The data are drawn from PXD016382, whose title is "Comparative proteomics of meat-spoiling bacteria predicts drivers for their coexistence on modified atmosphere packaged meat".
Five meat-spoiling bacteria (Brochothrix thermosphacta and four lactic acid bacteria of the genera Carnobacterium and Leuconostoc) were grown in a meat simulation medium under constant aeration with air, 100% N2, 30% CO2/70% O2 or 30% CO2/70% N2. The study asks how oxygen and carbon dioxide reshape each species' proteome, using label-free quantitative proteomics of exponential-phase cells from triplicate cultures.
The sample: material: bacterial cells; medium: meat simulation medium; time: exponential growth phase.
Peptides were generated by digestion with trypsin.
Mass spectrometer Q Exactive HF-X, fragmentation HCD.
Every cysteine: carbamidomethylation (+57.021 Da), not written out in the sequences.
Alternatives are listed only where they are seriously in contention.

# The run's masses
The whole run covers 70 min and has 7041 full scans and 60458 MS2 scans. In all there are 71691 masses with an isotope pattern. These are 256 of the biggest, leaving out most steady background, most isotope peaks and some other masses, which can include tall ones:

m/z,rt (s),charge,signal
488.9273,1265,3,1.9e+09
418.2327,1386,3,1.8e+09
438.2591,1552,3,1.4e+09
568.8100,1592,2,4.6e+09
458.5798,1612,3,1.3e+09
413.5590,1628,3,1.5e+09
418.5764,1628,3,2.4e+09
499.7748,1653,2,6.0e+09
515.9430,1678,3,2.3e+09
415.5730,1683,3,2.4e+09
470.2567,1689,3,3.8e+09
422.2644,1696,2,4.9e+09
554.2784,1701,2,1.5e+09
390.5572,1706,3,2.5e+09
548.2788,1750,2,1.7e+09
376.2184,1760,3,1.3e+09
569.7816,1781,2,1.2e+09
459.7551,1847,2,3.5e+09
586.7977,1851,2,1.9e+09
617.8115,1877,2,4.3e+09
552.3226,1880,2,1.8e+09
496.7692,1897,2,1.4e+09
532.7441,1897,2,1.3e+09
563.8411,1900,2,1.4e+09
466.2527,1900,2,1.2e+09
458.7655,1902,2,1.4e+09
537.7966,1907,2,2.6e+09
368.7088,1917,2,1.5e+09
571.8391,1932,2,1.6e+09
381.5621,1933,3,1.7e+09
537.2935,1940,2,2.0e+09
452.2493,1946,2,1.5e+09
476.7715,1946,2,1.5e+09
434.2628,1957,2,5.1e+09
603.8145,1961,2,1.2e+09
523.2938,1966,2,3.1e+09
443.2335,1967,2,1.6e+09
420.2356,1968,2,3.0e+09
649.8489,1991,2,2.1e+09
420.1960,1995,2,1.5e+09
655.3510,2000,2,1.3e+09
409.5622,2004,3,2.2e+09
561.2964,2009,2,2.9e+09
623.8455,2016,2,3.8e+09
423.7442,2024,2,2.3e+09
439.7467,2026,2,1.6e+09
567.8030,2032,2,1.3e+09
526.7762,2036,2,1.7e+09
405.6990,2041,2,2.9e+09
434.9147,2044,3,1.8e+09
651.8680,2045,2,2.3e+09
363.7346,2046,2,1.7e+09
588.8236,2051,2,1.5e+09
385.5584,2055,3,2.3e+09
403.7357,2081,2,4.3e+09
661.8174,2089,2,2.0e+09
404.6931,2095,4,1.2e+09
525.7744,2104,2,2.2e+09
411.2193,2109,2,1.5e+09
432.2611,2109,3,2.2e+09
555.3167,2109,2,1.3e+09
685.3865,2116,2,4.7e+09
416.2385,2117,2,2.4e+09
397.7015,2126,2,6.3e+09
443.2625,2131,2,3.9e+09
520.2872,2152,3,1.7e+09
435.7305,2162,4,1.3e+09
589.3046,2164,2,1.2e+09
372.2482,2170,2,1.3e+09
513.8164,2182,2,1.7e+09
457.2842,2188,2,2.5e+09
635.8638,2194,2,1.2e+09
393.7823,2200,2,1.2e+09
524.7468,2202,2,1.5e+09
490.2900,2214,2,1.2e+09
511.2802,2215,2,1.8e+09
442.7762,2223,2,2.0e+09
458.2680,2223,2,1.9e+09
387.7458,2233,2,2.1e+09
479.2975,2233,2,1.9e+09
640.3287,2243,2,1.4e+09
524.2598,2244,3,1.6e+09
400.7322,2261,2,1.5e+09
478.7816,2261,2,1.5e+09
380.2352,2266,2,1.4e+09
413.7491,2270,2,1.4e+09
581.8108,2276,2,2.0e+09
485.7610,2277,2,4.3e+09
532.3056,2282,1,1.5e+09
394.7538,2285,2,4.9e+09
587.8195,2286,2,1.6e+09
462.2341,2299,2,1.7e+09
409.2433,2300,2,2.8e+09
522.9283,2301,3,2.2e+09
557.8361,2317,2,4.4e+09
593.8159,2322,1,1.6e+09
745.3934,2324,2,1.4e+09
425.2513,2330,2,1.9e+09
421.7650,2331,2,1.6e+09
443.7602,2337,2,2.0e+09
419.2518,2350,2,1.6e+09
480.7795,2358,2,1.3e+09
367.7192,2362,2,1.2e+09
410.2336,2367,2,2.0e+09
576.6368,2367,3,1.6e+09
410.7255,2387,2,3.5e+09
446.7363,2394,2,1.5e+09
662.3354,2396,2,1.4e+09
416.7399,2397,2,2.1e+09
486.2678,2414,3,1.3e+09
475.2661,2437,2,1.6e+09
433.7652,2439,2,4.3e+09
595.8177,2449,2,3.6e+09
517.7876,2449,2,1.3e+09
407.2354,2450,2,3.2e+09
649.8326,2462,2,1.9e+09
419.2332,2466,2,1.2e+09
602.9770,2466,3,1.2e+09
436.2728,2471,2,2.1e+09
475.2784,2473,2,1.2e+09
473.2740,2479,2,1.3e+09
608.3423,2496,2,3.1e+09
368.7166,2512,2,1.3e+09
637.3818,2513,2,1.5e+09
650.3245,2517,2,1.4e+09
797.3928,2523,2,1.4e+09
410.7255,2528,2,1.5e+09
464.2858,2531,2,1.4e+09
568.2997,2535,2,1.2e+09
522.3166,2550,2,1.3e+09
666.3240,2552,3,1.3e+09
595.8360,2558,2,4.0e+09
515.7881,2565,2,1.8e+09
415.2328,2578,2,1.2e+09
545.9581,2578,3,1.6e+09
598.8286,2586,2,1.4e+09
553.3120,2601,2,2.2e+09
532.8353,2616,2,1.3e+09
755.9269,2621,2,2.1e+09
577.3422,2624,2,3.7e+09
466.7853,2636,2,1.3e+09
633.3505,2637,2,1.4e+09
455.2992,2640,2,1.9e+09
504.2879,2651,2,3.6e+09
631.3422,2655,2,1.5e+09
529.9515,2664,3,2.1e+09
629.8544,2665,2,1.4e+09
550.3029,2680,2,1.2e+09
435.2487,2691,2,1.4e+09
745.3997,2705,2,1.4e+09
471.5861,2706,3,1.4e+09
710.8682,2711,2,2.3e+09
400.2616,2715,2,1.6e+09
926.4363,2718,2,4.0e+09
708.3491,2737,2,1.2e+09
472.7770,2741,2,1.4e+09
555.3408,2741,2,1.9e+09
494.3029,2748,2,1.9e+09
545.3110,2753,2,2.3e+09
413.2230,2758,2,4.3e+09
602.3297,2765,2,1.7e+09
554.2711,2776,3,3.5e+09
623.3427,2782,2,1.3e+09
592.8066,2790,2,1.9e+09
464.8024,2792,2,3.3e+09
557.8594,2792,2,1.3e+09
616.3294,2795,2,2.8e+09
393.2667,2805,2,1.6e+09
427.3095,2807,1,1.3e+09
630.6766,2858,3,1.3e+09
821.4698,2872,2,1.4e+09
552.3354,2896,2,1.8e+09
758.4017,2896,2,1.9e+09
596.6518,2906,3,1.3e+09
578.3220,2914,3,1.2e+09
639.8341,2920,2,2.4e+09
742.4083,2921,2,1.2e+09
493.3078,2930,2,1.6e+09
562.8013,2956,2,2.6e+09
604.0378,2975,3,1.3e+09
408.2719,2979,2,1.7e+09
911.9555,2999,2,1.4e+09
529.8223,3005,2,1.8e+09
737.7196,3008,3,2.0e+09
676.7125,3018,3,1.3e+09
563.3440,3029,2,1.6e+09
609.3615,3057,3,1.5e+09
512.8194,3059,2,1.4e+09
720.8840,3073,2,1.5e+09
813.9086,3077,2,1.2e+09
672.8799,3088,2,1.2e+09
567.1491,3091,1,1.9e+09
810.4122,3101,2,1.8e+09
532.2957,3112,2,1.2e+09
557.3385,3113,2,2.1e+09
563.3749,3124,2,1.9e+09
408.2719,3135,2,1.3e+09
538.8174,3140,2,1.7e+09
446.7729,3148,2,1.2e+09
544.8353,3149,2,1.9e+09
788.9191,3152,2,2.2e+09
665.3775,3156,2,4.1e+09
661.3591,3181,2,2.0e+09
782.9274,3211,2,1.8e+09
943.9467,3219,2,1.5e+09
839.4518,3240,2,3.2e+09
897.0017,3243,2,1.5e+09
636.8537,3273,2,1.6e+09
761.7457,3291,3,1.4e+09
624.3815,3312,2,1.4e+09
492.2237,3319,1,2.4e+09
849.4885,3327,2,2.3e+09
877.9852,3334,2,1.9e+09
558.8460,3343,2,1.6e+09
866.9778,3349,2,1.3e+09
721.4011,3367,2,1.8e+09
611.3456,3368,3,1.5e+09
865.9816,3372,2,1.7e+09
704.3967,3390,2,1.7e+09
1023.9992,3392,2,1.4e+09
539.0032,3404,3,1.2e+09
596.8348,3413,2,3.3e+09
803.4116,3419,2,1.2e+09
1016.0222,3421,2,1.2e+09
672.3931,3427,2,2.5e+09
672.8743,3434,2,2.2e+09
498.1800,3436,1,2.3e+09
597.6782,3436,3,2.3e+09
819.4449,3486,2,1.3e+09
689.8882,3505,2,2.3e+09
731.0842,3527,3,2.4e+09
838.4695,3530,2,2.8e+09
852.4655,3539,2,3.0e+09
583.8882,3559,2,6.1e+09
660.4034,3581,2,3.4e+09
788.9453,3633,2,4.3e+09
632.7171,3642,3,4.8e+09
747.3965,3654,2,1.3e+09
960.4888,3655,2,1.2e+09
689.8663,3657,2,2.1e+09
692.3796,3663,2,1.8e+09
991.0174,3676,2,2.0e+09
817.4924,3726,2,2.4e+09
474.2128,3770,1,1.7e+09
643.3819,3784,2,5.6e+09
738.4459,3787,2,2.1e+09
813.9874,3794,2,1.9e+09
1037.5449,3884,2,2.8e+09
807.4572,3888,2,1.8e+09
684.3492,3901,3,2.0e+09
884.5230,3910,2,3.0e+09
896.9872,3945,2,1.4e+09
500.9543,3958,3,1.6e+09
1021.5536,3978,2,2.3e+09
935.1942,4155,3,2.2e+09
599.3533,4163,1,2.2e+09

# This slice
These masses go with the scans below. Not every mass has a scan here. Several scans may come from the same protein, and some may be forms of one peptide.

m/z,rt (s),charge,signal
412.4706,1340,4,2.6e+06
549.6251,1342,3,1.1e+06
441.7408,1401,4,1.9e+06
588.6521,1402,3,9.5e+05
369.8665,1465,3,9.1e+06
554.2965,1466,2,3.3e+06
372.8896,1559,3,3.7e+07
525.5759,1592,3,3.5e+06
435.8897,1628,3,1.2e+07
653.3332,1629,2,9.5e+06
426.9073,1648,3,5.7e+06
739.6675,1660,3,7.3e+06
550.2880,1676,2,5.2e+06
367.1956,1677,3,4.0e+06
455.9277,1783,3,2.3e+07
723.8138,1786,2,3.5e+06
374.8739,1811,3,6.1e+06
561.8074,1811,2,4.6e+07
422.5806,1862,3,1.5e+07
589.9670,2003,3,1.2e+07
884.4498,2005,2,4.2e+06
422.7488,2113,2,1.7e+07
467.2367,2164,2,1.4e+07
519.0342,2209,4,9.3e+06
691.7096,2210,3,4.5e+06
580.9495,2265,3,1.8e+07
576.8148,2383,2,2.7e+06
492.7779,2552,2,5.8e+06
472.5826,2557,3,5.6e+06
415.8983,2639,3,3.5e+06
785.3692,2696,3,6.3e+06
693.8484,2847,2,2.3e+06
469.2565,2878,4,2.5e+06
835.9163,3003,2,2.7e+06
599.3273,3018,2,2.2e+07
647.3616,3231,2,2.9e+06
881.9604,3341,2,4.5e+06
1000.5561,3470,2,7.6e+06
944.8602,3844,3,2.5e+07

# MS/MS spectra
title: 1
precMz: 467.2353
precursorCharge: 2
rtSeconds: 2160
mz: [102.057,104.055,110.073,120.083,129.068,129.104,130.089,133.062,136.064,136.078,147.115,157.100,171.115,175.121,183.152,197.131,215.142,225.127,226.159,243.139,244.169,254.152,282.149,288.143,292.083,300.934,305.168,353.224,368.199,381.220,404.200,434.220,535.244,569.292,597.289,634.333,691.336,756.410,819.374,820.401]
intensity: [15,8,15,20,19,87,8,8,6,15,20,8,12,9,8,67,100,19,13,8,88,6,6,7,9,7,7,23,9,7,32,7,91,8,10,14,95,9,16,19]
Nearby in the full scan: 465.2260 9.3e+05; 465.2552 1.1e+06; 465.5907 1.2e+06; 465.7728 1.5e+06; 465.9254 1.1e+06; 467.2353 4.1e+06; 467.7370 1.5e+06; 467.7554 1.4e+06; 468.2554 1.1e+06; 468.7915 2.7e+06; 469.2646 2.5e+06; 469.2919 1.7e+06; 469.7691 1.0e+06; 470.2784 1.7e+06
Leading candidate: EIGVMCPK [99%]
Source protein: DNA topoisomerase 1 (topA, A0A1D2KVS2)
Identified fragments:
147.115: y1 +K
244.169: y2 +P
404.200: y3 +C
535.244: y4 +M
691.336: y6 +GV
243.139: b2 +EI
129.104: y1-18
130.089: y1-17
226.159: y2-18
225.127: b2-18
282.149: b3-18
381.220: b4-18
102.057: a1
215.142: a2
157.100: int GV
171.115: int IG
288.143: int GVM
292.083: int MC
104.055: Imm-M

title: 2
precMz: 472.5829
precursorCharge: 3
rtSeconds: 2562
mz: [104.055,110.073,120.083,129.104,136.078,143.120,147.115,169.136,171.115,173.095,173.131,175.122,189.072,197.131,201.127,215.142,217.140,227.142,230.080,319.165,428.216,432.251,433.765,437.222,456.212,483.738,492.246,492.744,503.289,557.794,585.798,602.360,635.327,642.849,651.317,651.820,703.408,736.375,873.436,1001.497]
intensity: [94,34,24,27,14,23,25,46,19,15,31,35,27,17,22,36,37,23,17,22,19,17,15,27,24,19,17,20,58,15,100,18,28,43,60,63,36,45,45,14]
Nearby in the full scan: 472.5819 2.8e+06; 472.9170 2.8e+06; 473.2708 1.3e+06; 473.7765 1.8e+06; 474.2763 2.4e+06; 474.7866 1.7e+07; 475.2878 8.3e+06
Leading candidate: MGLLQHTTEVMR [99%]
Source protein: HD domain-containing protein (BTBSAS_60087, A0A1D2L385)
Identified fragments:
175.122: y1 +R
635.327: y5
736.375: y6 +T
873.436: y7 +H
437.222: y7(2+)
1001.497: y8 +Q
557.794: y9(2+) +L
642.849: y11(2+) +GL
189.072: b2 +MG
428.216: y7-18(2+)
492.246: y8-18(2+)
492.744: y8-17(2+)
104.055: Imm-M
110.073: Imm-H

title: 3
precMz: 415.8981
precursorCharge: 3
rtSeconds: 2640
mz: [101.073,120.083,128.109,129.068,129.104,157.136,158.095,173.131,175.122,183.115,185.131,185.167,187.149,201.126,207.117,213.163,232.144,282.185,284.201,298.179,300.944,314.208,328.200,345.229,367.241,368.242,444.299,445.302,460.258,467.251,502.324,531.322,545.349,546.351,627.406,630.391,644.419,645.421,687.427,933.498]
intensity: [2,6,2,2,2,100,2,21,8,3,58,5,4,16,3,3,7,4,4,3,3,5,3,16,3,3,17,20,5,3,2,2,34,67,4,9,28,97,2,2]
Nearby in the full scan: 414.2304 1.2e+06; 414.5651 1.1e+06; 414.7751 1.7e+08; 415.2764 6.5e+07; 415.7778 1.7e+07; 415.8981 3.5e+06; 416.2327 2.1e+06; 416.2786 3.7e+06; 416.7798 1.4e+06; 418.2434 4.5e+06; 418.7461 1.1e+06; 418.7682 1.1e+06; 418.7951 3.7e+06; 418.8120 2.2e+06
Leading candidate: AGAIDMDVLGKR [90%]
Source protein: HD domain-containing protein (BTBSAS_60087, A0A1D2L385)
Identified fragments:
175.122: y1 +R
687.427: y6
933.498: y8 +DM
467.251: y8(2+)
129.068: b2 +AG
158.095: y1-17
101.073: a2
Probably mixed in: AIVTVLGR [z=2] - b2 185.131, y2 232.144, b3 284.201, y3 345.229, y4 444.299, y5 545.349, y6 644.419

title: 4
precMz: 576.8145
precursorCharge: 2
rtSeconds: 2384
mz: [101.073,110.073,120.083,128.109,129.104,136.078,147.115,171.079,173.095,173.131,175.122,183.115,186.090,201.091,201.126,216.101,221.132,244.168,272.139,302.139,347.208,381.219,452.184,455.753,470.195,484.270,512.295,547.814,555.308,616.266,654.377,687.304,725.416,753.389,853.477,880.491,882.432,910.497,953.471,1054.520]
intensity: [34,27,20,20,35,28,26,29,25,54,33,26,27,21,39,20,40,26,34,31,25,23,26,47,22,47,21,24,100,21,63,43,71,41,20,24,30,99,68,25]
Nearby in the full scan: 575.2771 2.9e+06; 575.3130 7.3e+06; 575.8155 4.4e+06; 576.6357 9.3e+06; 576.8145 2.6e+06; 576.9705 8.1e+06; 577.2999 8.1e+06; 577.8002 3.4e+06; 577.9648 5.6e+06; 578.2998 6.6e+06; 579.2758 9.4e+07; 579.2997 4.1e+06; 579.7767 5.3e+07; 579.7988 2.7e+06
Leading candidate: unassigned

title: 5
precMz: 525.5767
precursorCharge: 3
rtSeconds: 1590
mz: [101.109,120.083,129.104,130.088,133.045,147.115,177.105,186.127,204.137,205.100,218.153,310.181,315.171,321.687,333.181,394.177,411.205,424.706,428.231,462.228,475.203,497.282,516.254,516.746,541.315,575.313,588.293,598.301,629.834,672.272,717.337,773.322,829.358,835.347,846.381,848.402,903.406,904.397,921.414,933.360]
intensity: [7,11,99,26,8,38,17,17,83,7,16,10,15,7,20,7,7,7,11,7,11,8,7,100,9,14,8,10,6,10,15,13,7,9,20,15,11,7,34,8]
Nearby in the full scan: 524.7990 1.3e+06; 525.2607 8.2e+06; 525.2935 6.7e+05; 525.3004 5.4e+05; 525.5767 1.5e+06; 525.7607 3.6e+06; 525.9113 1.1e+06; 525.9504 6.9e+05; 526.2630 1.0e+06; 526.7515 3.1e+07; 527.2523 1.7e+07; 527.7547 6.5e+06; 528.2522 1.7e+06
Leading candidate: KGNQITCTSCDYK [99%]
Source protein: DNA topoisomerase 1 (topA, A0A1D2KVS2)
Identified fragments:
147.115: y1 +K
310.181: y2 +Y
672.272: y5 +SCD
773.322: y6 +T
933.360: y7 +C
186.127: b2 +KG
428.231: b4 +NQ
541.315: b5 +I
321.687: b6(2+) +T
129.104: y1-18
130.088: y1-17
411.205: b4-17
101.109: a1
133.045: Imm-C(cam)

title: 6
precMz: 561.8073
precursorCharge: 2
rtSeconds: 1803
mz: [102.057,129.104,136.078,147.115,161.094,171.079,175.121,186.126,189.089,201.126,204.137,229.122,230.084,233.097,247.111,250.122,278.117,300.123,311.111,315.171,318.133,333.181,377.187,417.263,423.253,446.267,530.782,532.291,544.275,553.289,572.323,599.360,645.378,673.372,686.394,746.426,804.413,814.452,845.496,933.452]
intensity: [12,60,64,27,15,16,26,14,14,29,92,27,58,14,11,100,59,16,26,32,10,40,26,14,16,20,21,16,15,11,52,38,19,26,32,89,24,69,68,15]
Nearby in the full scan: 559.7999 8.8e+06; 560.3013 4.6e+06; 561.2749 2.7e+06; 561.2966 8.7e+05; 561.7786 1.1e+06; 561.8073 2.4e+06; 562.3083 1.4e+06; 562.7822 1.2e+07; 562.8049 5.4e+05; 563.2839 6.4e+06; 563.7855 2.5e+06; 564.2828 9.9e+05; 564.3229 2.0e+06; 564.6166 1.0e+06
Leading candidate: NYVTLDNKR [99%]
Source protein: DNA topoisomerase 1 (topA, A0A1D2KVS2)
Identified fragments:
175.121: y1 +R
417.263: y3 +NK
532.291: y4 +D
645.378: y5 +L
746.426: y6 +T
845.496: y7 +V
423.253: y7(2+)
278.117: b2 +NY
377.187: b3 +V
250.122: a2
553.289: prec-17(2+)
136.078: Imm-Y

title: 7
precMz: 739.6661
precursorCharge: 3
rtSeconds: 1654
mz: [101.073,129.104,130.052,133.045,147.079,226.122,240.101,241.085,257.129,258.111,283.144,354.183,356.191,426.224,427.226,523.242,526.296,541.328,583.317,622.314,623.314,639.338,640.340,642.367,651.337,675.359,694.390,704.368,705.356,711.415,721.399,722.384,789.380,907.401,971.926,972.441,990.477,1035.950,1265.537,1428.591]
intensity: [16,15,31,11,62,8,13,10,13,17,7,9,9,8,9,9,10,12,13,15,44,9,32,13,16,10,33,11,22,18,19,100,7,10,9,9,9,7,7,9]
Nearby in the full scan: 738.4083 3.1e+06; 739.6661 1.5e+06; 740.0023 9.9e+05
Leading candidate: KGNQITCTSCDYKEQEQQ [90%]
Source protein: DNA topoisomerase 1 (topA, A0A1D2KVS2)
Identified fragments:
147.079: y1 +Q
789.380: y6
642.367: b6
990.477: b9 +CTS
1265.537: b11 +CD
1428.591: b12 +Y
907.401: b15(2+) +KEQ
971.926: b16(2+) +E
1035.950: b17(2+) +Q
130.052: y1-17
258.111: y2-17
283.144: b3-17
101.073: Imm-Q
133.045: Imm-C(cam)

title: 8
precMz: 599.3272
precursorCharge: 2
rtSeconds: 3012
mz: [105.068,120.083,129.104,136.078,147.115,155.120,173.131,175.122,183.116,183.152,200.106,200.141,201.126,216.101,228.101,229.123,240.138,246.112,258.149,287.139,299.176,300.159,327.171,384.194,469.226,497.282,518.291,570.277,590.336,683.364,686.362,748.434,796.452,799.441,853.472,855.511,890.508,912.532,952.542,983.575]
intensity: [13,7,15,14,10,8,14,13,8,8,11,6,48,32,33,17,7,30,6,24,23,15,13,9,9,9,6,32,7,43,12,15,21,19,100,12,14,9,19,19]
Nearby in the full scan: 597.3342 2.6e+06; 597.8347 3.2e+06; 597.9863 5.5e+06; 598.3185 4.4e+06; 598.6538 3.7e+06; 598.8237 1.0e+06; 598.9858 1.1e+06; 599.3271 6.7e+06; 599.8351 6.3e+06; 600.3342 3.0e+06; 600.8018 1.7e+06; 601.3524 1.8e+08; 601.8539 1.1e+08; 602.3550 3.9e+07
Leading candidate: SGTVGLITYMR [99%]
Source protein: DNA topoisomerase 1 (topA, A0A1D2KVS2)
Identified fragments:
175.122: y1 +R
469.226: y3 +YM
570.277: y4 +T
683.364: y5 +I
796.452: y6 +L
853.472: y7 +G
952.542: y8 +V
246.112: b3 +SGT
518.291: y9-18(2+)
228.101: b3-18
327.171: b4-18
384.194: b5-18
497.282: b6-18
173.131: int TV-28
183.116: int TV-18
201.126: int TV
240.138: int GTV-18
258.149: int GTV
136.078: Imm-Y
Probably mixed in: SQAILYSAFAK [z=2] - y1 147.115, b2 216.101, b3 287.139, y6 686.362, y7 799.441, y8 912.532, y9 983.575

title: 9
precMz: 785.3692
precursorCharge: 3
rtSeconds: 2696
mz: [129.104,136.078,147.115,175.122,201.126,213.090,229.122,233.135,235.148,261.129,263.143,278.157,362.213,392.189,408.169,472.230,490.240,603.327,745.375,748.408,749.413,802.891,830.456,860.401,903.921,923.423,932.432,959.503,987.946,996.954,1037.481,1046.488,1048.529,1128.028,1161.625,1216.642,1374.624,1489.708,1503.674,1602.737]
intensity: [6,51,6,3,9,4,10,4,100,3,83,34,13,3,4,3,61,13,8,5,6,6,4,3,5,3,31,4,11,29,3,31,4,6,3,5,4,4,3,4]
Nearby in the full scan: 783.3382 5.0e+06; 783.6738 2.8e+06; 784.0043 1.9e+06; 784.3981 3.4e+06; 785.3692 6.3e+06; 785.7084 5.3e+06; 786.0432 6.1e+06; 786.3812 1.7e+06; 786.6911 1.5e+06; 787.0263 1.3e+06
Leading candidate: VYVEGSDDGTDEKENILPDMK [90%]
Source protein: DNA topoisomerase 1 (topA, A0A1D2KVS2)
Identified fragments:
147.115: y1 +K
278.157: y2 +M
490.240: y4 +PD
603.327: y5 +L
830.456: y7 +NI
959.503: y8 +E
1216.642: y10 +EK
745.375: y13(2+) +GTD
802.891: y14(2+) +D
860.401: y15(2+) +D
903.921: y16(2+) +S
932.432: y17(2+) +G
996.954: y18(2+) +E
1046.488: y19(2+) +V
1128.028: y20(2+) +Y
263.143: b2 +VY
362.213: b3 +V
129.104: y1-18
261.129: y2-17
472.230: y4-18
923.423: y17-18(2+)
987.946: y18-18(2+)
1037.481: y19-18(2+)
235.148: a2
201.126: int VE-28
213.090: int PD
229.122: int VE
392.189: int YVE
136.078: Imm-Y

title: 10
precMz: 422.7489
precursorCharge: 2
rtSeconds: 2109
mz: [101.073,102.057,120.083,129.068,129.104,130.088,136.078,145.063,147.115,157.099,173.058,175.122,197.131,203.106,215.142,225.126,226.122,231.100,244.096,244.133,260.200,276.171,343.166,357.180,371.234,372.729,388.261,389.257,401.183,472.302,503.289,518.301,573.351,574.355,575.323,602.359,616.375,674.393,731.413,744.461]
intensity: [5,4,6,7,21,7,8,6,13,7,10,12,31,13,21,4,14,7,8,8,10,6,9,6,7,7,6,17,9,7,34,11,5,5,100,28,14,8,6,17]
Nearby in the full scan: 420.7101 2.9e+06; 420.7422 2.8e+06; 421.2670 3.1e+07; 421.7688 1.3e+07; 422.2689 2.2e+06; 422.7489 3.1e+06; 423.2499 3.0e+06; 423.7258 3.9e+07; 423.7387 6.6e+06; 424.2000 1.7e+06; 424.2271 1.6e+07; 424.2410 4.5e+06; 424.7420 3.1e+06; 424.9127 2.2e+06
Leading candidate: EIVDQIK [95%]
Source protein: DNA topoisomerase 1 (topA, A0A1D2KVS2)
Identified fragments:
147.115: y1 +K
260.200: y2 +I
388.261: y3 +Q
503.289: y4 +D
602.359: y5 +V
129.104: y1-18
130.088: y1-17
371.234: y3-17
225.126: b2-18
102.057: a1
215.142: a2
343.166: int VDQ
357.180: int DQI
101.073: Imm-Q

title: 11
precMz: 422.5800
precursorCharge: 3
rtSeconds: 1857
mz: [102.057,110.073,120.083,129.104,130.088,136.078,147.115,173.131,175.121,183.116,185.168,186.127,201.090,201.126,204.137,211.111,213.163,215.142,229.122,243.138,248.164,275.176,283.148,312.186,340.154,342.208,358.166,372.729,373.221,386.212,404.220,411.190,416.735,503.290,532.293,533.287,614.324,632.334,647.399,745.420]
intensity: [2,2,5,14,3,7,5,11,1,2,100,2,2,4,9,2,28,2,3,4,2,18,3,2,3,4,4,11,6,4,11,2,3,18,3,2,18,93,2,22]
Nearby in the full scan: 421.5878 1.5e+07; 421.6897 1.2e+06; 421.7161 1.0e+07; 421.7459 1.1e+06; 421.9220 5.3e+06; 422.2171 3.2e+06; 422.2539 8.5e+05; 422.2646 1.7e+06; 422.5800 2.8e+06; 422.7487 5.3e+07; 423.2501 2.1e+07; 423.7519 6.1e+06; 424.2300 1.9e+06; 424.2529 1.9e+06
Leading candidate: SKDFVVDKVTK [60%] / none of these [40%]
Source protein: DNA topoisomerase 1 (topA, A0A1D2KVS2), if the peptide is right
Identified fragments:
147.115: y1 +K
248.164: y2 +T
130.088: y1-17
120.083: Imm-F

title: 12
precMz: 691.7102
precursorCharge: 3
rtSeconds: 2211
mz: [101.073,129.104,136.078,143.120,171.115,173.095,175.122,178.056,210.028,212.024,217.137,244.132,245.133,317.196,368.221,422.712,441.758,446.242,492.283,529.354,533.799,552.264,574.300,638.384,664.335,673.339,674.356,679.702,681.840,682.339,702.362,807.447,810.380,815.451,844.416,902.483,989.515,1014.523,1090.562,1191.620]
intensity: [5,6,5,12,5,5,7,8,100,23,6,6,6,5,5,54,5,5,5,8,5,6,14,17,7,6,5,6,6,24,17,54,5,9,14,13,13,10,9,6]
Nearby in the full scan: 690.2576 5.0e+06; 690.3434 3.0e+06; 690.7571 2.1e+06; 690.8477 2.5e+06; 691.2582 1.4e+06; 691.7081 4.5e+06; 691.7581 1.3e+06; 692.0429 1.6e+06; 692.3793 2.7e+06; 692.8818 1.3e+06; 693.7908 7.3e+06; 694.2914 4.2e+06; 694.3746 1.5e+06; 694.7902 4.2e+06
Leading candidate: KRNPAAPFTTSSLQQEAAR [99%]
Source protein: DNA topoisomerase 1 (topA, A0A1D2KVS2)
Identified fragments:
175.122: y1 +R
317.196: y3 +AA
446.242: y4 +E
574.300: y5 +Q
702.362: y6 +Q
815.451: y7 +L
902.483: y8 +S
989.515: y9 +S
1090.562: y10 +T
1191.620: y11 +T
638.384: b6
368.221: b7(2+) +P
441.758: b8(2+) +F
492.283: b9(2+) +T
533.799: b10-18(2+)
101.073: Imm-Q

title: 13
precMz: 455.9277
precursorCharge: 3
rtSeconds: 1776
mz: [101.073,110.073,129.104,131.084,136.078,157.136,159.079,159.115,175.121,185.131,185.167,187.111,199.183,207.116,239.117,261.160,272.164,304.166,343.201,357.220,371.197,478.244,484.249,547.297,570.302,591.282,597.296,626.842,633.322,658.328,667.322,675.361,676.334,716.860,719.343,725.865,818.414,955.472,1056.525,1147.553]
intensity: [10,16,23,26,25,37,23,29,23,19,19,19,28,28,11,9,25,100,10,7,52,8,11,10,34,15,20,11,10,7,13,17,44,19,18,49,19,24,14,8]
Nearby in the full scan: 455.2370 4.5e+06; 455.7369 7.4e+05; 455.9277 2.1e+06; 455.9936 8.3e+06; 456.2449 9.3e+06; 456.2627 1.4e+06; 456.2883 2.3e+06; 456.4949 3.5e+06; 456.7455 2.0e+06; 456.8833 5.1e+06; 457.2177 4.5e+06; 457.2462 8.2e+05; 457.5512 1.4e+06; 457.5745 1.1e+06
Leading candidate: LIIDREHEVNK [90%]
Source protein: DNA topoisomerase 1 (topA, A0A1D2KVS2)
Identified fragments:
261.160: y2 +NK
131.084: y2(2+)
570.302: y9(2+)
626.842: y10(2+) +I
343.201: y3-17
199.183: a2
110.073: Imm-H

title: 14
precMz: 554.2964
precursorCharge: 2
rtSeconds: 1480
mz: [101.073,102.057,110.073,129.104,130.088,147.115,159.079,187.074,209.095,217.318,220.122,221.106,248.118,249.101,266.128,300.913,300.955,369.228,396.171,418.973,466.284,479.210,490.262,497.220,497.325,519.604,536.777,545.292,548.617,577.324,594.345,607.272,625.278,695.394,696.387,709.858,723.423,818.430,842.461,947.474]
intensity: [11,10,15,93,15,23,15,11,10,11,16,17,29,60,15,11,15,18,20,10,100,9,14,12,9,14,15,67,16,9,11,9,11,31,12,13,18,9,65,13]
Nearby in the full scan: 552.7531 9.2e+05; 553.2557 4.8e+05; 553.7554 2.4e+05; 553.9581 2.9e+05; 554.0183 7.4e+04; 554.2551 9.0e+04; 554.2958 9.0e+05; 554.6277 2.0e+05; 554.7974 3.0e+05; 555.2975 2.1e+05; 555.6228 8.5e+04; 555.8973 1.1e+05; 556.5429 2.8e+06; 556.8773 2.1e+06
Leading candidate: QHFTQPPPR [99%]
Source protein: DNA topoisomerase 1 (topA, A0A1D2KVS2)
Identified fragments:
369.228: y3 +PPR
466.284: y4 +P
594.345: y5 +Q
695.394: y6 +T
842.461: y7 +F
490.262: y8(2+) +H
266.128: b2 +QH
577.324: y5-17
248.118: b2-18
249.101: b2-17
396.171: b3-17
497.220: b4-17
625.278: b5-17
101.073: a1
545.292: prec-18(2+)
110.073: Imm-H

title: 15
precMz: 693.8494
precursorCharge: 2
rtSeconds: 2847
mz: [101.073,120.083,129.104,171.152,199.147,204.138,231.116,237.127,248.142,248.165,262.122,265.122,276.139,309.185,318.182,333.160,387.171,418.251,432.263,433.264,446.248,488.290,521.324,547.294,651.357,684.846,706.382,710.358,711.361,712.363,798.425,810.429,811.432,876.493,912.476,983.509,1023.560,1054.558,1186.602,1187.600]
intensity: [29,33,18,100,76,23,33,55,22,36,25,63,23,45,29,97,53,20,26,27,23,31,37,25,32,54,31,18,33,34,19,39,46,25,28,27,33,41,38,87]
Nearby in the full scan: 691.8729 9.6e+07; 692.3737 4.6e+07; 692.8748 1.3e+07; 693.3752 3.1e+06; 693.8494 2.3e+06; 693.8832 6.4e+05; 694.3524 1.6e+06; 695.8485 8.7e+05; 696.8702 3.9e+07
Leading candidate: QFQANFYGLNGK [90%]
Source protein: DNA topoisomerase 1 (topA, A0A1D2KVS2)
Identified fragments:
204.138: y2 +GK
318.182: y3 +N
488.290: y5 +GL
651.357: y6 +Y
798.425: y7 +F
912.476: y8 +N
983.509: y9 +A
276.139: b2 +QF
129.104: y1-18
387.171: b3-17
101.073: a1
248.142: a2
684.846: prec-18(2+)
333.160: int ANF
120.083: Imm-F

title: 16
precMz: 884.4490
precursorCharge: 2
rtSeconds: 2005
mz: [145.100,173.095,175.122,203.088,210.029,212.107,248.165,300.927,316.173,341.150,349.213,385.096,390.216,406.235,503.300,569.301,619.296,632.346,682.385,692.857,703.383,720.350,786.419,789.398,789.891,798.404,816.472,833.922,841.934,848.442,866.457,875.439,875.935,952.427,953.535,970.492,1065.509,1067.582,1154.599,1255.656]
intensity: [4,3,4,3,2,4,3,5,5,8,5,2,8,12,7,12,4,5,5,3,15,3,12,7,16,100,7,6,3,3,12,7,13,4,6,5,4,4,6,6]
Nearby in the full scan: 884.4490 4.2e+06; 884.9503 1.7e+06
Leading candidate: TAPNETSNHIAELSQR [99%]
Source protein: HD domain-containing protein (BTBSAS_60087, A0A1D2L385)
Identified fragments:
175.122: y1 +R
390.216: y3 +SQ
503.300: y4 +L
632.346: y5 +E
703.383: y6 +A
816.472: y7 +I
953.535: y8 +H
1067.582: y9 +N
1154.599: y10 +S
1255.656: y11 +T
692.857: y12(2+) +E
798.404: y14(2+) +PN
833.922: y15(2+) +A
173.095: b2 +TA
952.427: b9
1065.509: b10 +I
569.301: y10-17(2+)
789.398: y14-18(2+)
789.891: y14-17(2+)
145.100: a2
875.439: prec-18(2+)
875.935: prec-17(2+)
212.107: int PN
341.150: int PNE

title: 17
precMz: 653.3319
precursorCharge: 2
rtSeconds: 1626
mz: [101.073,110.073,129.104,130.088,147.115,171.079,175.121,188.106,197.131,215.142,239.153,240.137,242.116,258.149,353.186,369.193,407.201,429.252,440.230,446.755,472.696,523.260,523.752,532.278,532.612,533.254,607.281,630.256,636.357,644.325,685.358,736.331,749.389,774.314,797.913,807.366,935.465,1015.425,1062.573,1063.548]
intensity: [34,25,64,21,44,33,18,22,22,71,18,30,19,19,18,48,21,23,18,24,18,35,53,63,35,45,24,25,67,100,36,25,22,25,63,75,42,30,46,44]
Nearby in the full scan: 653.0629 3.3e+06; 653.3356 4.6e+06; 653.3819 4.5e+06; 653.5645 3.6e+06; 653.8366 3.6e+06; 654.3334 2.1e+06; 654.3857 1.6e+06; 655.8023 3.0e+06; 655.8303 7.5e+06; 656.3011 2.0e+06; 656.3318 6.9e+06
Leading candidate: EIQKAEAEMEK [99%]
Source protein: DNA topoisomerase 1 (topA, A0A1D2KVS2)
Identified fragments:
147.115: y1 +K
407.201: y3 +ME
607.281: y5 +AE
736.331: y6 +E
807.366: y7 +A
935.465: y8 +K
129.104: y1-18
130.088: y1-17
258.149: y2-18
523.260: y9-18(2+)
523.752: y9-17(2+)
353.186: b3-18
215.142: a2
644.325: prec-18(2+)
101.073: Imm-Q

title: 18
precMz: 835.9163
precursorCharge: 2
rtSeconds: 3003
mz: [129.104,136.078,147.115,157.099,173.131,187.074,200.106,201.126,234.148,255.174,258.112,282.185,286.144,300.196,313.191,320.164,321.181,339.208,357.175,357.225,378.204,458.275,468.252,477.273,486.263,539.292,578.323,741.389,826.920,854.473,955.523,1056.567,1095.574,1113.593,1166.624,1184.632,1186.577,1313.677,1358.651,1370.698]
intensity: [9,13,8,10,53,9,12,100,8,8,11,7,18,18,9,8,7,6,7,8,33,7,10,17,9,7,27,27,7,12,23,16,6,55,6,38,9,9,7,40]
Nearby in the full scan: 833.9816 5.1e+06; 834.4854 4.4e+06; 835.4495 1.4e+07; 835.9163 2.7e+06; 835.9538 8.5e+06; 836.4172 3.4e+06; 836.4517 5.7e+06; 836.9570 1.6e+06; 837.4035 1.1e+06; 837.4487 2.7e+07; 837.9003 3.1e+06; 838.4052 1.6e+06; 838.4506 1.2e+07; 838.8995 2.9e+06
Leading candidate: QAIATGATSYYSYFK [60%] / none of these [40%]
Source protein: Zinc ribbon domain-containing protein (CNY62_00425, A0A1D2K2M3), if the peptide is right
Identified fragments:
147.115: y1 +K
1358.651: y12
200.106: b2 +QA
313.191: b3 +I
468.252: b5-17
136.078: Imm-Y

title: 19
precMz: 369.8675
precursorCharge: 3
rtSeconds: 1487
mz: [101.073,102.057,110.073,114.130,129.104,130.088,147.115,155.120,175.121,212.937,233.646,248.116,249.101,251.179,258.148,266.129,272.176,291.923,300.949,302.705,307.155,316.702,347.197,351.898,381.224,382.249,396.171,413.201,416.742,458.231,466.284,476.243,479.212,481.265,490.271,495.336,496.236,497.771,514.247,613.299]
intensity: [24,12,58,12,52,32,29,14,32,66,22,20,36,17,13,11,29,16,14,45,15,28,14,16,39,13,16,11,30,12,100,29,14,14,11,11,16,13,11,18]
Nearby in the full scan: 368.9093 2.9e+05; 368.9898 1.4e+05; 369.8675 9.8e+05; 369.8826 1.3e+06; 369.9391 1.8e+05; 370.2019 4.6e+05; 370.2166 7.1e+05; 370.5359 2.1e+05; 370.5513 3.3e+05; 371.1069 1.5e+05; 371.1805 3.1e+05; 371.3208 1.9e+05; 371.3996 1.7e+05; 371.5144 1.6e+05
The same neutral mass as scan 14, at another charge and at about the same time. Shared peaks include scan 14's b2, y4 and y8(2+).
Leading candidate: QHFTQPPPR [99%]
Source protein: DNA topoisomerase 1 (topA, A0A1D2KVS2)
Identified fragments:
175.121: y1 +R
272.176: y2 +P
466.284: y4 +PP
233.646: y4(2+)
490.271: y8(2+)
266.129: b2 +QH
413.201: b3 +F
514.247: b4 +T
481.265: y8-18(2+)
248.116: b2-18
249.101: b2-17
396.171: b3-17
496.236: b4-18
458.231: b8-18(2+)
101.073: a1
110.073: Imm-H

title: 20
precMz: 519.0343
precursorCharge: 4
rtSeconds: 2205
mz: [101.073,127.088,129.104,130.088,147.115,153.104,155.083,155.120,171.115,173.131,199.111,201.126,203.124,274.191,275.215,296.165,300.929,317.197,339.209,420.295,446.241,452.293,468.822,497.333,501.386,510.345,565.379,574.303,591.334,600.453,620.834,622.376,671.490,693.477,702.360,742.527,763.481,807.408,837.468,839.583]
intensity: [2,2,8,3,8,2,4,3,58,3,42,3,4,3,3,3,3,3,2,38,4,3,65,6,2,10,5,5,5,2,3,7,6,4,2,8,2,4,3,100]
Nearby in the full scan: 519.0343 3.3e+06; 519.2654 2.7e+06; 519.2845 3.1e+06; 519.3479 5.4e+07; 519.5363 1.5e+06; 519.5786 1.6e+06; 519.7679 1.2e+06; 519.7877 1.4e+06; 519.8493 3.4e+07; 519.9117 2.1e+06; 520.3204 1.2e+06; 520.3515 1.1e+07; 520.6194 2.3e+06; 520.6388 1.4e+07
The same neutral mass as scan 12, in a different charge state and at about the same time. Shared peaks include scan 12's y3, y4, y5 and y6.
Leading candidate: KRNPAAPFTTSSLQQEAAR [60%] / none of these [40%]
Source protein: DNA topoisomerase 1 (topA, A0A1D2KVS2), if the peptide is right
Identified fragments:
317.197: y3 +AAR
446.241: y4 +E
574.303: y5 +Q
702.360: y6 +Q
620.834: b12-18(2+)

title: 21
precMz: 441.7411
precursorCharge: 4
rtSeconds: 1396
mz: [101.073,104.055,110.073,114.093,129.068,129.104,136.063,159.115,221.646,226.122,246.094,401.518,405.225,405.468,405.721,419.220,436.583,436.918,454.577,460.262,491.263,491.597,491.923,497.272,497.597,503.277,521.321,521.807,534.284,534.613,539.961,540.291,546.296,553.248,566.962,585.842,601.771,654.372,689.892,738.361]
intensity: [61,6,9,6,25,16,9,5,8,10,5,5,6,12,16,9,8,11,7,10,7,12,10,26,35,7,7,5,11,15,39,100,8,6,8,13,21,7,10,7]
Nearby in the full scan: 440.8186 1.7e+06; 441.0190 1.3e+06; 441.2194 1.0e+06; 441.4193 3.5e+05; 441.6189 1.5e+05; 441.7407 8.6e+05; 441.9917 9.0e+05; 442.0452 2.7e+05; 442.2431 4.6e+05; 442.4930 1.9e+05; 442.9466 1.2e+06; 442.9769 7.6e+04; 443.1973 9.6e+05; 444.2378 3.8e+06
Leading candidate: GAQEAHEAVRPSRLDK [90%]
Source protein: DNA topoisomerase 1 (topA, A0A1D2KVS2)
Identified fragments:
521.321: y9(2+)
585.842: y10(2+) +E
654.372: y11(2+) +H
436.583: y11(3+)
689.892: y12(2+) +A
460.262: y12(3+)
503.277: y13(3+) +E
129.068: b2 +GA
129.104: y1-18
101.073: a2
110.073: Imm-H
436.918: y11(3+)+i

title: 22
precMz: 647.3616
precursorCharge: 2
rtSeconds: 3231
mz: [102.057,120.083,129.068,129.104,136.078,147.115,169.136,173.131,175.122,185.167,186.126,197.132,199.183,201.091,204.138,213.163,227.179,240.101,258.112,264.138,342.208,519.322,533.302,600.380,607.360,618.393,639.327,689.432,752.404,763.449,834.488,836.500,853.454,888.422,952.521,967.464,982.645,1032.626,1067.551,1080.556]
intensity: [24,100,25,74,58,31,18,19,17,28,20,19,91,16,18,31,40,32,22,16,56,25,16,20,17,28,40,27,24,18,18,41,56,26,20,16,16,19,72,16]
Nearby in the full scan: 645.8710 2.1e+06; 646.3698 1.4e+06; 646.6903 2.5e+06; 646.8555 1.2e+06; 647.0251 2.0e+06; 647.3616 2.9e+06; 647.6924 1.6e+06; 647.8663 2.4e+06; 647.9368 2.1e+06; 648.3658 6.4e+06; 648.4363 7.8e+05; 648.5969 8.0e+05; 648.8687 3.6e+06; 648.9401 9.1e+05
Leading candidate: ILDVTIFNSGSK [90%]
Source protein: Zinc ribbon domain-containing protein (CNY62_00425, A0A1D2K2M3)
Identified fragments:
147.115: y1 +K
752.404: y7
853.454: y8 +T
952.521: y9 +V
1067.551: y10 +D
227.179: b2 +IL
342.208: b3 +D
129.104: y1-18
199.183: a2
120.083: Imm-F
Probably mixed in: EQIEDKYPVFAVSALTK [z=3] - b2 258.112, y5 519.322, y6 618.393, y7 689.432, y8 836.500, y10 1032.626

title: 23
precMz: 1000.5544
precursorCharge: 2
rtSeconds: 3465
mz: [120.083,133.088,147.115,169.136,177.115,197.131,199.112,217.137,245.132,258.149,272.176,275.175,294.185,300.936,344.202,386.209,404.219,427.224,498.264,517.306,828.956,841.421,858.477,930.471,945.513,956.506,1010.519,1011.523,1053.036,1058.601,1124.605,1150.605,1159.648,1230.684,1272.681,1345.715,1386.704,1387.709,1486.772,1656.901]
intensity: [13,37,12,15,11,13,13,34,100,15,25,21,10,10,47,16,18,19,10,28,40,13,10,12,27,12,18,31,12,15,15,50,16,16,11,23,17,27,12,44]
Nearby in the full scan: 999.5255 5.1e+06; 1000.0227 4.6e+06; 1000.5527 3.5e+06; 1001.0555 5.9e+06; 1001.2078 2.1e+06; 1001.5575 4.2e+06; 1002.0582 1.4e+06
Leading candidate: FPVPTIDATLSNQVLEQK [99%]
Source protein: HD domain-containing protein (BTBSAS_60087, A0A1D2L385)
Identified fragments:
147.115: y1 +K
275.175: y2 +Q
404.219: y3 +E
517.306: y4 +L
858.477: y7 +NQV
945.513: y8 +S
1058.601: y9 +L
1159.648: y10 +T
1230.684: y11 +A
1345.715: y12 +D
1656.901: y15 +PTI
828.956: y15(2+)
245.132: b2 +FP
344.202: b3 +V
258.149: y2-17
386.209: y3-18
1124.605: b11-18
217.137: a2
169.136: int PV-28
197.131: int PV
199.112: int PT
294.185: int PVP
427.224: int PTID
498.264: int PTIDA
120.083: Imm-F

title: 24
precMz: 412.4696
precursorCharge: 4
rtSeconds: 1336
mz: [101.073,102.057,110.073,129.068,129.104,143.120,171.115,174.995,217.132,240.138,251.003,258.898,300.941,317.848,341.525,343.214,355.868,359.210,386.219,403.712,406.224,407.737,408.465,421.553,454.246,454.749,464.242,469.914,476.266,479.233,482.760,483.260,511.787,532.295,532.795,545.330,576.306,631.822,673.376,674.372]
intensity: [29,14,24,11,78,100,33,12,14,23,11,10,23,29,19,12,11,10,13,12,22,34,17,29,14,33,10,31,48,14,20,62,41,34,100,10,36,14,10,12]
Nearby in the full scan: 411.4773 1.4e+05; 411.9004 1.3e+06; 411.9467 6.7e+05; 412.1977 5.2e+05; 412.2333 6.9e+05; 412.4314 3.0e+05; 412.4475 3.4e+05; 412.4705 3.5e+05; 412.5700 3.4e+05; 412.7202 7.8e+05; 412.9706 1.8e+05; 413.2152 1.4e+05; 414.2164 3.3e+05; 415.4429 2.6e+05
Leading candidate: (-17.03)-QKGAQEAHEAVRPSR [99%]
Source protein: DNA topoisomerase 1 (topA, A0A1D2KVS2)
Identified fragments:
359.210: y3 +PSR
343.214: y6(2+) +AVR
407.737: y7(2+) +E
476.266: y8(2+) +H
317.848: y8(3+)
511.787: y9(2+) +A
341.525: y9(3+)
576.306: y10(2+) +E
469.914: y13(3+) +GAQ
240.138: b2 +(-17.03)-QK
631.822: y11-17(2+)
479.233: b5-17
101.073: Imm-Q
102.057: Imm-E
110.073: Imm-H

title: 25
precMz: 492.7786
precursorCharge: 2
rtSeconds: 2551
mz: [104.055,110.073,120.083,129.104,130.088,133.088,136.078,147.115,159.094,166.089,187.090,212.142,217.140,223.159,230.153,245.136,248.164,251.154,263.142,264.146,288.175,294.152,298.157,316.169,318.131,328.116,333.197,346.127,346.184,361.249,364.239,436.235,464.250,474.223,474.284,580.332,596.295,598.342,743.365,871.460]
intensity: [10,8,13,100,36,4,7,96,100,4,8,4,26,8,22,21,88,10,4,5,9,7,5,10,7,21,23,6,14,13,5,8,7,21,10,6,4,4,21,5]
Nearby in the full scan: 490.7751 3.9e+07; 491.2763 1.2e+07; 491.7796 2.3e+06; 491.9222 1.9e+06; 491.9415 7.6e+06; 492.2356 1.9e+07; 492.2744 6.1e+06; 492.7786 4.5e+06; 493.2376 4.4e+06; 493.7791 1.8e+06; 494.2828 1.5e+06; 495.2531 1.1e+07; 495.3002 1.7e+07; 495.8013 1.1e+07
Leading candidate: IKFNGFMK [99%]
Source protein: DNA topoisomerase 1 (topA, A0A1D2KVS2)
Identified fragments:
147.115: y1 +K
596.295: y5
743.365: y6 +F
871.460: y7 +K
436.235: y7(2+)
129.104: y1-18
130.088: y1-17
104.055: Imm-M
120.083: Imm-F

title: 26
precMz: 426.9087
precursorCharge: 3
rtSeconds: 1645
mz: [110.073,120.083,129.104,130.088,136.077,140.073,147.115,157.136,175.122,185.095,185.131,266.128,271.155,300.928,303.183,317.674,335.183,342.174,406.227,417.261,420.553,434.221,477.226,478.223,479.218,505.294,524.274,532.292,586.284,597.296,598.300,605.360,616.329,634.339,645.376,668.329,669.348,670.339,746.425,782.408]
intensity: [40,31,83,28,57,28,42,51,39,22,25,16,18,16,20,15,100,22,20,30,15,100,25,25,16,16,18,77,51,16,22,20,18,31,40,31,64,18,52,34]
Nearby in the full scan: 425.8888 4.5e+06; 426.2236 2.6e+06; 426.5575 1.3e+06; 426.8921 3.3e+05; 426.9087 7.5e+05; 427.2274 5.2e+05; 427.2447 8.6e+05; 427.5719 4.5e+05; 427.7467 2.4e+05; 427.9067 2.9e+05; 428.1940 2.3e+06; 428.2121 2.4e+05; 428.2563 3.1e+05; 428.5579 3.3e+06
Compared with scan 6, the neutral mass is about 156.10 Da heavier. Shared peaks include scan 6's y1, y3, y4, y5 and y6. Shifted by that mass: scan 6's b2 to 434.221 (b3 here).
Leading candidate: RNYVTLDNKR [99%]
Source protein: DNA topoisomerase 1 (topA, A0A1D2KVS2)
Identified fragments:
175.122: y1 +R
417.261: y3 +NK
532.292: y4 +D
645.376: y5 +L
746.425: y6 +T
271.155: b2 +RN
434.221: b3 +Y
634.339: b5 +VT
317.674: b5(2+)
616.329: b5-18
406.227: a3
136.077: Imm-Y

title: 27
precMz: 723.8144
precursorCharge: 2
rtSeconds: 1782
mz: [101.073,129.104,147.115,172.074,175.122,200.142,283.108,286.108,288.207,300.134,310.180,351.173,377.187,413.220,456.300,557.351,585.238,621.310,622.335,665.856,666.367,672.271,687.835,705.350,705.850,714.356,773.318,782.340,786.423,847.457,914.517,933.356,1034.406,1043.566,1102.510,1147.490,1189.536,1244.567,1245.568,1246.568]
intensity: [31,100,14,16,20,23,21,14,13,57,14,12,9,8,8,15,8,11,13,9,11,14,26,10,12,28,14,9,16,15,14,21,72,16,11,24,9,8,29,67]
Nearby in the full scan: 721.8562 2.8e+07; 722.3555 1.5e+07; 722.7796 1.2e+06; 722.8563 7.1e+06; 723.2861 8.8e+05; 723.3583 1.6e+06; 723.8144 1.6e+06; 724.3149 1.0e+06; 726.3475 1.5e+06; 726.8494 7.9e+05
Against scan 5, the neutral mass is about 128.09 Da lighter. The peaks in common include that scan's y1, y2, y5, y6 and y7. Shifted by that mass: scan 5's b4 to 300.134 (b3 here), b5 to 413.220 (b4 here).
Leading candidate: GNQITCTSCDYK [99%]
Source protein: DNA topoisomerase 1 (topA, A0A1D2KVS2)
Identified fragments:
147.115: y1 +K
310.180: y2 +Y
585.238: y4 +CD
672.271: y5 +S
773.318: y6 +T
933.356: y7 +C
1034.406: y8 +T
1147.490: y9 +I
172.074: b2 +GN
300.134: b3 +Q
413.220: b4 +I
129.104: y1-18
283.108: b3-17
101.073: Imm-Q

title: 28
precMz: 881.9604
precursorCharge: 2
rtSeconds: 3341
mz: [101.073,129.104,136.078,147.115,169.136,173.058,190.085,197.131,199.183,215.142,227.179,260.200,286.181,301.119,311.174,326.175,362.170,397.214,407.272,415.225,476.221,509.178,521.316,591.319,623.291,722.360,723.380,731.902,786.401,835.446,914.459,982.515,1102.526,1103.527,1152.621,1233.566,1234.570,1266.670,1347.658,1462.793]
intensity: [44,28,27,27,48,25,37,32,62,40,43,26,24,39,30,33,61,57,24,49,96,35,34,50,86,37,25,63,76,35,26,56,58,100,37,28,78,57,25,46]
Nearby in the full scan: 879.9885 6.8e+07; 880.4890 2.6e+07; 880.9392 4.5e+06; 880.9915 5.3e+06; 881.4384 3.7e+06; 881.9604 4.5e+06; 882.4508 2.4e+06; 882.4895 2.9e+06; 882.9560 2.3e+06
Leading candidate: DGQPVNGLFLMGTATNK [99%]
Source protein: HD domain-containing protein (BTBSAS_60087, A0A1D2L385)
Identified fragments:
147.115: y1 +K
591.319: y6
722.360: y7 +M
835.446: y8 +L
982.515: y9 +F
1152.621: y11 +GL
1266.670: y12 +N
1462.793: y14 +PV
731.902: y14(2+)
173.058: b2 +DG
301.119: b3 +Q
129.104: y1-18
723.380: y14-17(2+)
311.174: int PVN
101.073: Imm-Q

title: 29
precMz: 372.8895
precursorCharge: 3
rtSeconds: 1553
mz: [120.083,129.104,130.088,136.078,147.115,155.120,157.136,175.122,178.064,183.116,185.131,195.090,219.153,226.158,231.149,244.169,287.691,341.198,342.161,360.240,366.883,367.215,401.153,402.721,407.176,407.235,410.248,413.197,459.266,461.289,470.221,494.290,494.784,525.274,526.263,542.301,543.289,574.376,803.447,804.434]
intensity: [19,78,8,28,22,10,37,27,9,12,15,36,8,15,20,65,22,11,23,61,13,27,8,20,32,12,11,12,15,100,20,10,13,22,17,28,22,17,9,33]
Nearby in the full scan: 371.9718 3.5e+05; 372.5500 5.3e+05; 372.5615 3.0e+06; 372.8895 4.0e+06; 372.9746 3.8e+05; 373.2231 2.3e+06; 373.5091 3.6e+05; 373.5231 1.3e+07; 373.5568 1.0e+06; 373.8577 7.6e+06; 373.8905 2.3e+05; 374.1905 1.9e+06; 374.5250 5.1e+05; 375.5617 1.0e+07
Leading candidate: KGDQLMIAIK [50%] / none of these [50%]
Source protein: S1-like domain-containing RNA-binding protein (RAK27_17415, A0AAW9K9F3, Carnobacterium maltaromaticum), if the peptide is right
Identified fragments:
147.115: y1 +K
494.784: y9(2+)
542.301: b5
130.088: y1-17
525.274: b5-17
366.883: prec-18(3+)
367.215: prec-17(3+)

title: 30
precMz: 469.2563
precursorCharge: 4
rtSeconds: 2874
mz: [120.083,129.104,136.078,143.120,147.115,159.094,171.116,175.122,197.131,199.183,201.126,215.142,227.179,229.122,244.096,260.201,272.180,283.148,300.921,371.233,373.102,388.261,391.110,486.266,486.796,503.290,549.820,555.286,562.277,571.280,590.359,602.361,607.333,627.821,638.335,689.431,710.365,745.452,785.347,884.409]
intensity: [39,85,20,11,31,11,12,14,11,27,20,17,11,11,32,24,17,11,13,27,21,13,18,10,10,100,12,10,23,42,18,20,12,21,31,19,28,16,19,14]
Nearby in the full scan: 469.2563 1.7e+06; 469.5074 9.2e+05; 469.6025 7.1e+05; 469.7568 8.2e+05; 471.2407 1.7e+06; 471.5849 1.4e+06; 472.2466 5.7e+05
Compared with scan 10, this peptide measures about 1029.51 Da heavier. Recurring here: that scan's y1, y2, y3, y4 and y5.
Leading candidate: ELKDSDDVKEIVDQIK [90%]
Source protein: DNA topoisomerase 1 (topA, A0A1D2KVS2)
Identified fragments:
147.115: y1 +K
260.201: y2 +I
388.261: y3 +Q
503.290: y4 +D
602.361: y5 +V
486.796: y8(2+) +KEI
371.233: b3 +ELK
486.266: b4 +D
129.104: y1-18
555.286: b5-18
785.347: b7-18
884.409: b8-18
571.280: b10-18(2+)
627.821: b11-18(2+)
215.142: a2

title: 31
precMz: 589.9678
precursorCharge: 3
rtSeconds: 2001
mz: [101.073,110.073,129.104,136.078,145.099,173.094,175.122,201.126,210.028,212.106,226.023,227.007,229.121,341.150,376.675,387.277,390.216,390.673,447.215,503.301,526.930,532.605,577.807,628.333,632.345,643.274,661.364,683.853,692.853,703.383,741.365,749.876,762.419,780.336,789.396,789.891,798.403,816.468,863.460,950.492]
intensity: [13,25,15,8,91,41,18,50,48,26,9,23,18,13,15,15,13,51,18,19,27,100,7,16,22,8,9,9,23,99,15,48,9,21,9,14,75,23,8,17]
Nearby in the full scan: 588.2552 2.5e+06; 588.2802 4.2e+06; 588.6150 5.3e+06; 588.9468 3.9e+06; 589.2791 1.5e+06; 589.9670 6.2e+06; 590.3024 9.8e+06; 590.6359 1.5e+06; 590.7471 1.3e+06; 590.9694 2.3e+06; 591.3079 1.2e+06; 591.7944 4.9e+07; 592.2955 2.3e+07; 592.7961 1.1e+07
The same neutral mass as scan 16, at another charge and at about the same time. Recurring here: that scan's y1, y3, y4, y5, y6, y7, y12(2+) and y14(2+).
Leading candidate: TAPNETSNHIAELSQR [99%]
Source protein: HD domain-containing protein (BTBSAS_60087, A0A1D2L385)
Identified fragments:
175.122: y1 +R
390.216: y3 +SQ
503.301: y4 +L
632.345: y5 +E
703.383: y6 +A
816.468: y7 +I
577.807: y10(2+) +SNH
628.333: y11(2+) +T
692.853: y12(2+) +E
749.876: y13(2+) +N
798.403: y14(2+) +P
532.605: y14(3+)
173.094: b2 +TA
683.853: y12-18(2+)
741.365: y13-17(2+)
789.396: y14-18(2+)
789.891: y14-17(2+)
145.099: a2
201.126: int LS
212.106: int PN
341.150: int PNE
643.274: int PNETSN
101.073: Imm-Q
110.073: Imm-H

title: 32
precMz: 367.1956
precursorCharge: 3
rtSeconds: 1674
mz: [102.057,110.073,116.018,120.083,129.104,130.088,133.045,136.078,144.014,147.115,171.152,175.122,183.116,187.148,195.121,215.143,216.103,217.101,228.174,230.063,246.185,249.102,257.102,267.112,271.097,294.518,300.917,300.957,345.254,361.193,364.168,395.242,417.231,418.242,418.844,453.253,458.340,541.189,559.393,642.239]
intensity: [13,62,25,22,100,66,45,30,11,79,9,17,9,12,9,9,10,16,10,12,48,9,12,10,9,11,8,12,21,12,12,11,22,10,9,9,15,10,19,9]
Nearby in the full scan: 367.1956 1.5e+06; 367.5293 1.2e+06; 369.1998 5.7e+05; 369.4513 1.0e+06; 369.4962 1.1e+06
Leading candidate: CNEHTLVVK [99%]
Source protein: DNA topoisomerase 1 (topA, A0A1D2KVS2)
Identified fragments:
147.115: y1 +K
246.185: y2 +V
345.254: y3 +V
458.340: y4 +L
559.393: y5 +T
541.189: b4
271.097: b4(2+)
642.239: b5 +T
129.104: y1-18
130.088: y1-17
228.174: y2-18
133.045: a1
361.193: prec-18(3+)
187.148: int TL-28
215.143: int TL
249.102: int EH-18
267.112: int EH
102.057: Imm-E
110.073: Imm-H

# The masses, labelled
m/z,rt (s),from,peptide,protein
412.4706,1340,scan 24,(-17.03)-QKGAQEAHEAVRPSR,topA
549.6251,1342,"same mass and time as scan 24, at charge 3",(-17.03)-QKGAQEAHEAVRPSR,topA
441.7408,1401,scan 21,GAQEAHEAVRPSRLDK,topA
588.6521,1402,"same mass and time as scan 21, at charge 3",GAQEAHEAVRPSRLDK,topA
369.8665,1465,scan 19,QHFTQPPPR,topA
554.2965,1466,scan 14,QHFTQPPPR,topA
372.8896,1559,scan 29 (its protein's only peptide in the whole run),KGDQLMIAIK (uncertain),"S1-like domain-containing RNA-binding protein (A0AAW9K9F3), if the peptide is right (rests on one peptide)"
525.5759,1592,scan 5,KGNQITCTSCDYK,topA
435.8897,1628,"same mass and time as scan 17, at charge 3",EIQKAEAEMEK,topA
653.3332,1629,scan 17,EIQKAEAEMEK,topA
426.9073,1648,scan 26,RNYVTLDNKR,topA
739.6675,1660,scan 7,KGNQITCTSCDYKEQEQQ,topA
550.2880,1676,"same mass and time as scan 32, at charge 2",CNEHTLVVK,topA
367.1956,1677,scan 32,CNEHTLVVK,topA
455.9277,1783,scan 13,LIIDREHEVNK,topA
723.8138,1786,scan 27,GNQITCTSCDYK,topA
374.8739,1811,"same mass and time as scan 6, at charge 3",NYVTLDNKR,topA
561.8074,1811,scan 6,NYVTLDNKR,topA
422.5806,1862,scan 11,SKDFVVDKVTK (uncertain),"topA, if the peptide is right"
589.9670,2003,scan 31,TAPNETSNHIAELSQR,HD domain-containing protein (A0A1D2L385)
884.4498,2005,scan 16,TAPNETSNHIAELSQR,HD domain-containing protein (A0A1D2L385)
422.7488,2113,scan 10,EIVDQIK,topA
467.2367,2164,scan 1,EIGVMCPK,topA
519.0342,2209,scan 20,KRNPAAPFTTSSLQQEAAR (uncertain),"topA, if the peptide is right"
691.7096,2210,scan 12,KRNPAAPFTTSSLQQEAAR,topA
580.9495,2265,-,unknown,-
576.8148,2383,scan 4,unknown,-
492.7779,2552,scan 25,IKFNGFMK,topA
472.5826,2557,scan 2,MGLLQHTTEVMR,HD domain-containing protein (A0A1D2L385)
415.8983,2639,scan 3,AGAIDMDVLGKR,HD domain-containing protein (A0A1D2L385)
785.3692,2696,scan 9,VYVEGSDDGTDEKENILPDMK,topA
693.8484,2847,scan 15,QFQANFYGLNGK,topA
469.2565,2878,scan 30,ELKDSDDVKEIVDQIK,topA
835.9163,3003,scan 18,QAIATGATSYYSYFK (uncertain),"Zinc ribbon domain-containing protein (A0A1D2K2M3), if the peptide is right"
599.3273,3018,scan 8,SGTVGLITYMR,topA
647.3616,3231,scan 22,ILDVTIFNSGSK,Zinc ribbon domain-containing protein (A0A1D2K2M3)
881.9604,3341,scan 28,DGQPVNGLFLMGTATNK,HD domain-containing protein (A0A1D2L385)
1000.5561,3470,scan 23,FPVPTIDATLSNQVLEQK,HD domain-containing protein (A0A1D2L385)
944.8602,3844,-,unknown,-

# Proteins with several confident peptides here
- Scans 1, 5, 6, 7, 8, 9, 10, 12, 13, 14, 15, 17, 19, 21, 24, 25, 26, 27, 30 and 32: 19 peptides of DNA topoisomerase 1 (topA, A0A1D2KVS2). These scans cover residues 174-184, 203-214, 217-232, 247-265, 290-300, 337-354, 409-437, 451-459, 490-499, 557-567, 614-621, 663-671 and 675-692 of its 692 residues. Scans 11 and 20 may belong here too.
- Scans 2, 3, 16, 23, 28 and 31: 5 peptides of HD domain-containing protein (BTBSAS_60087, A0A1D2L385). These scans cover residues 45-79, 209-220, 267-282 and 338-349 of its 420 residues.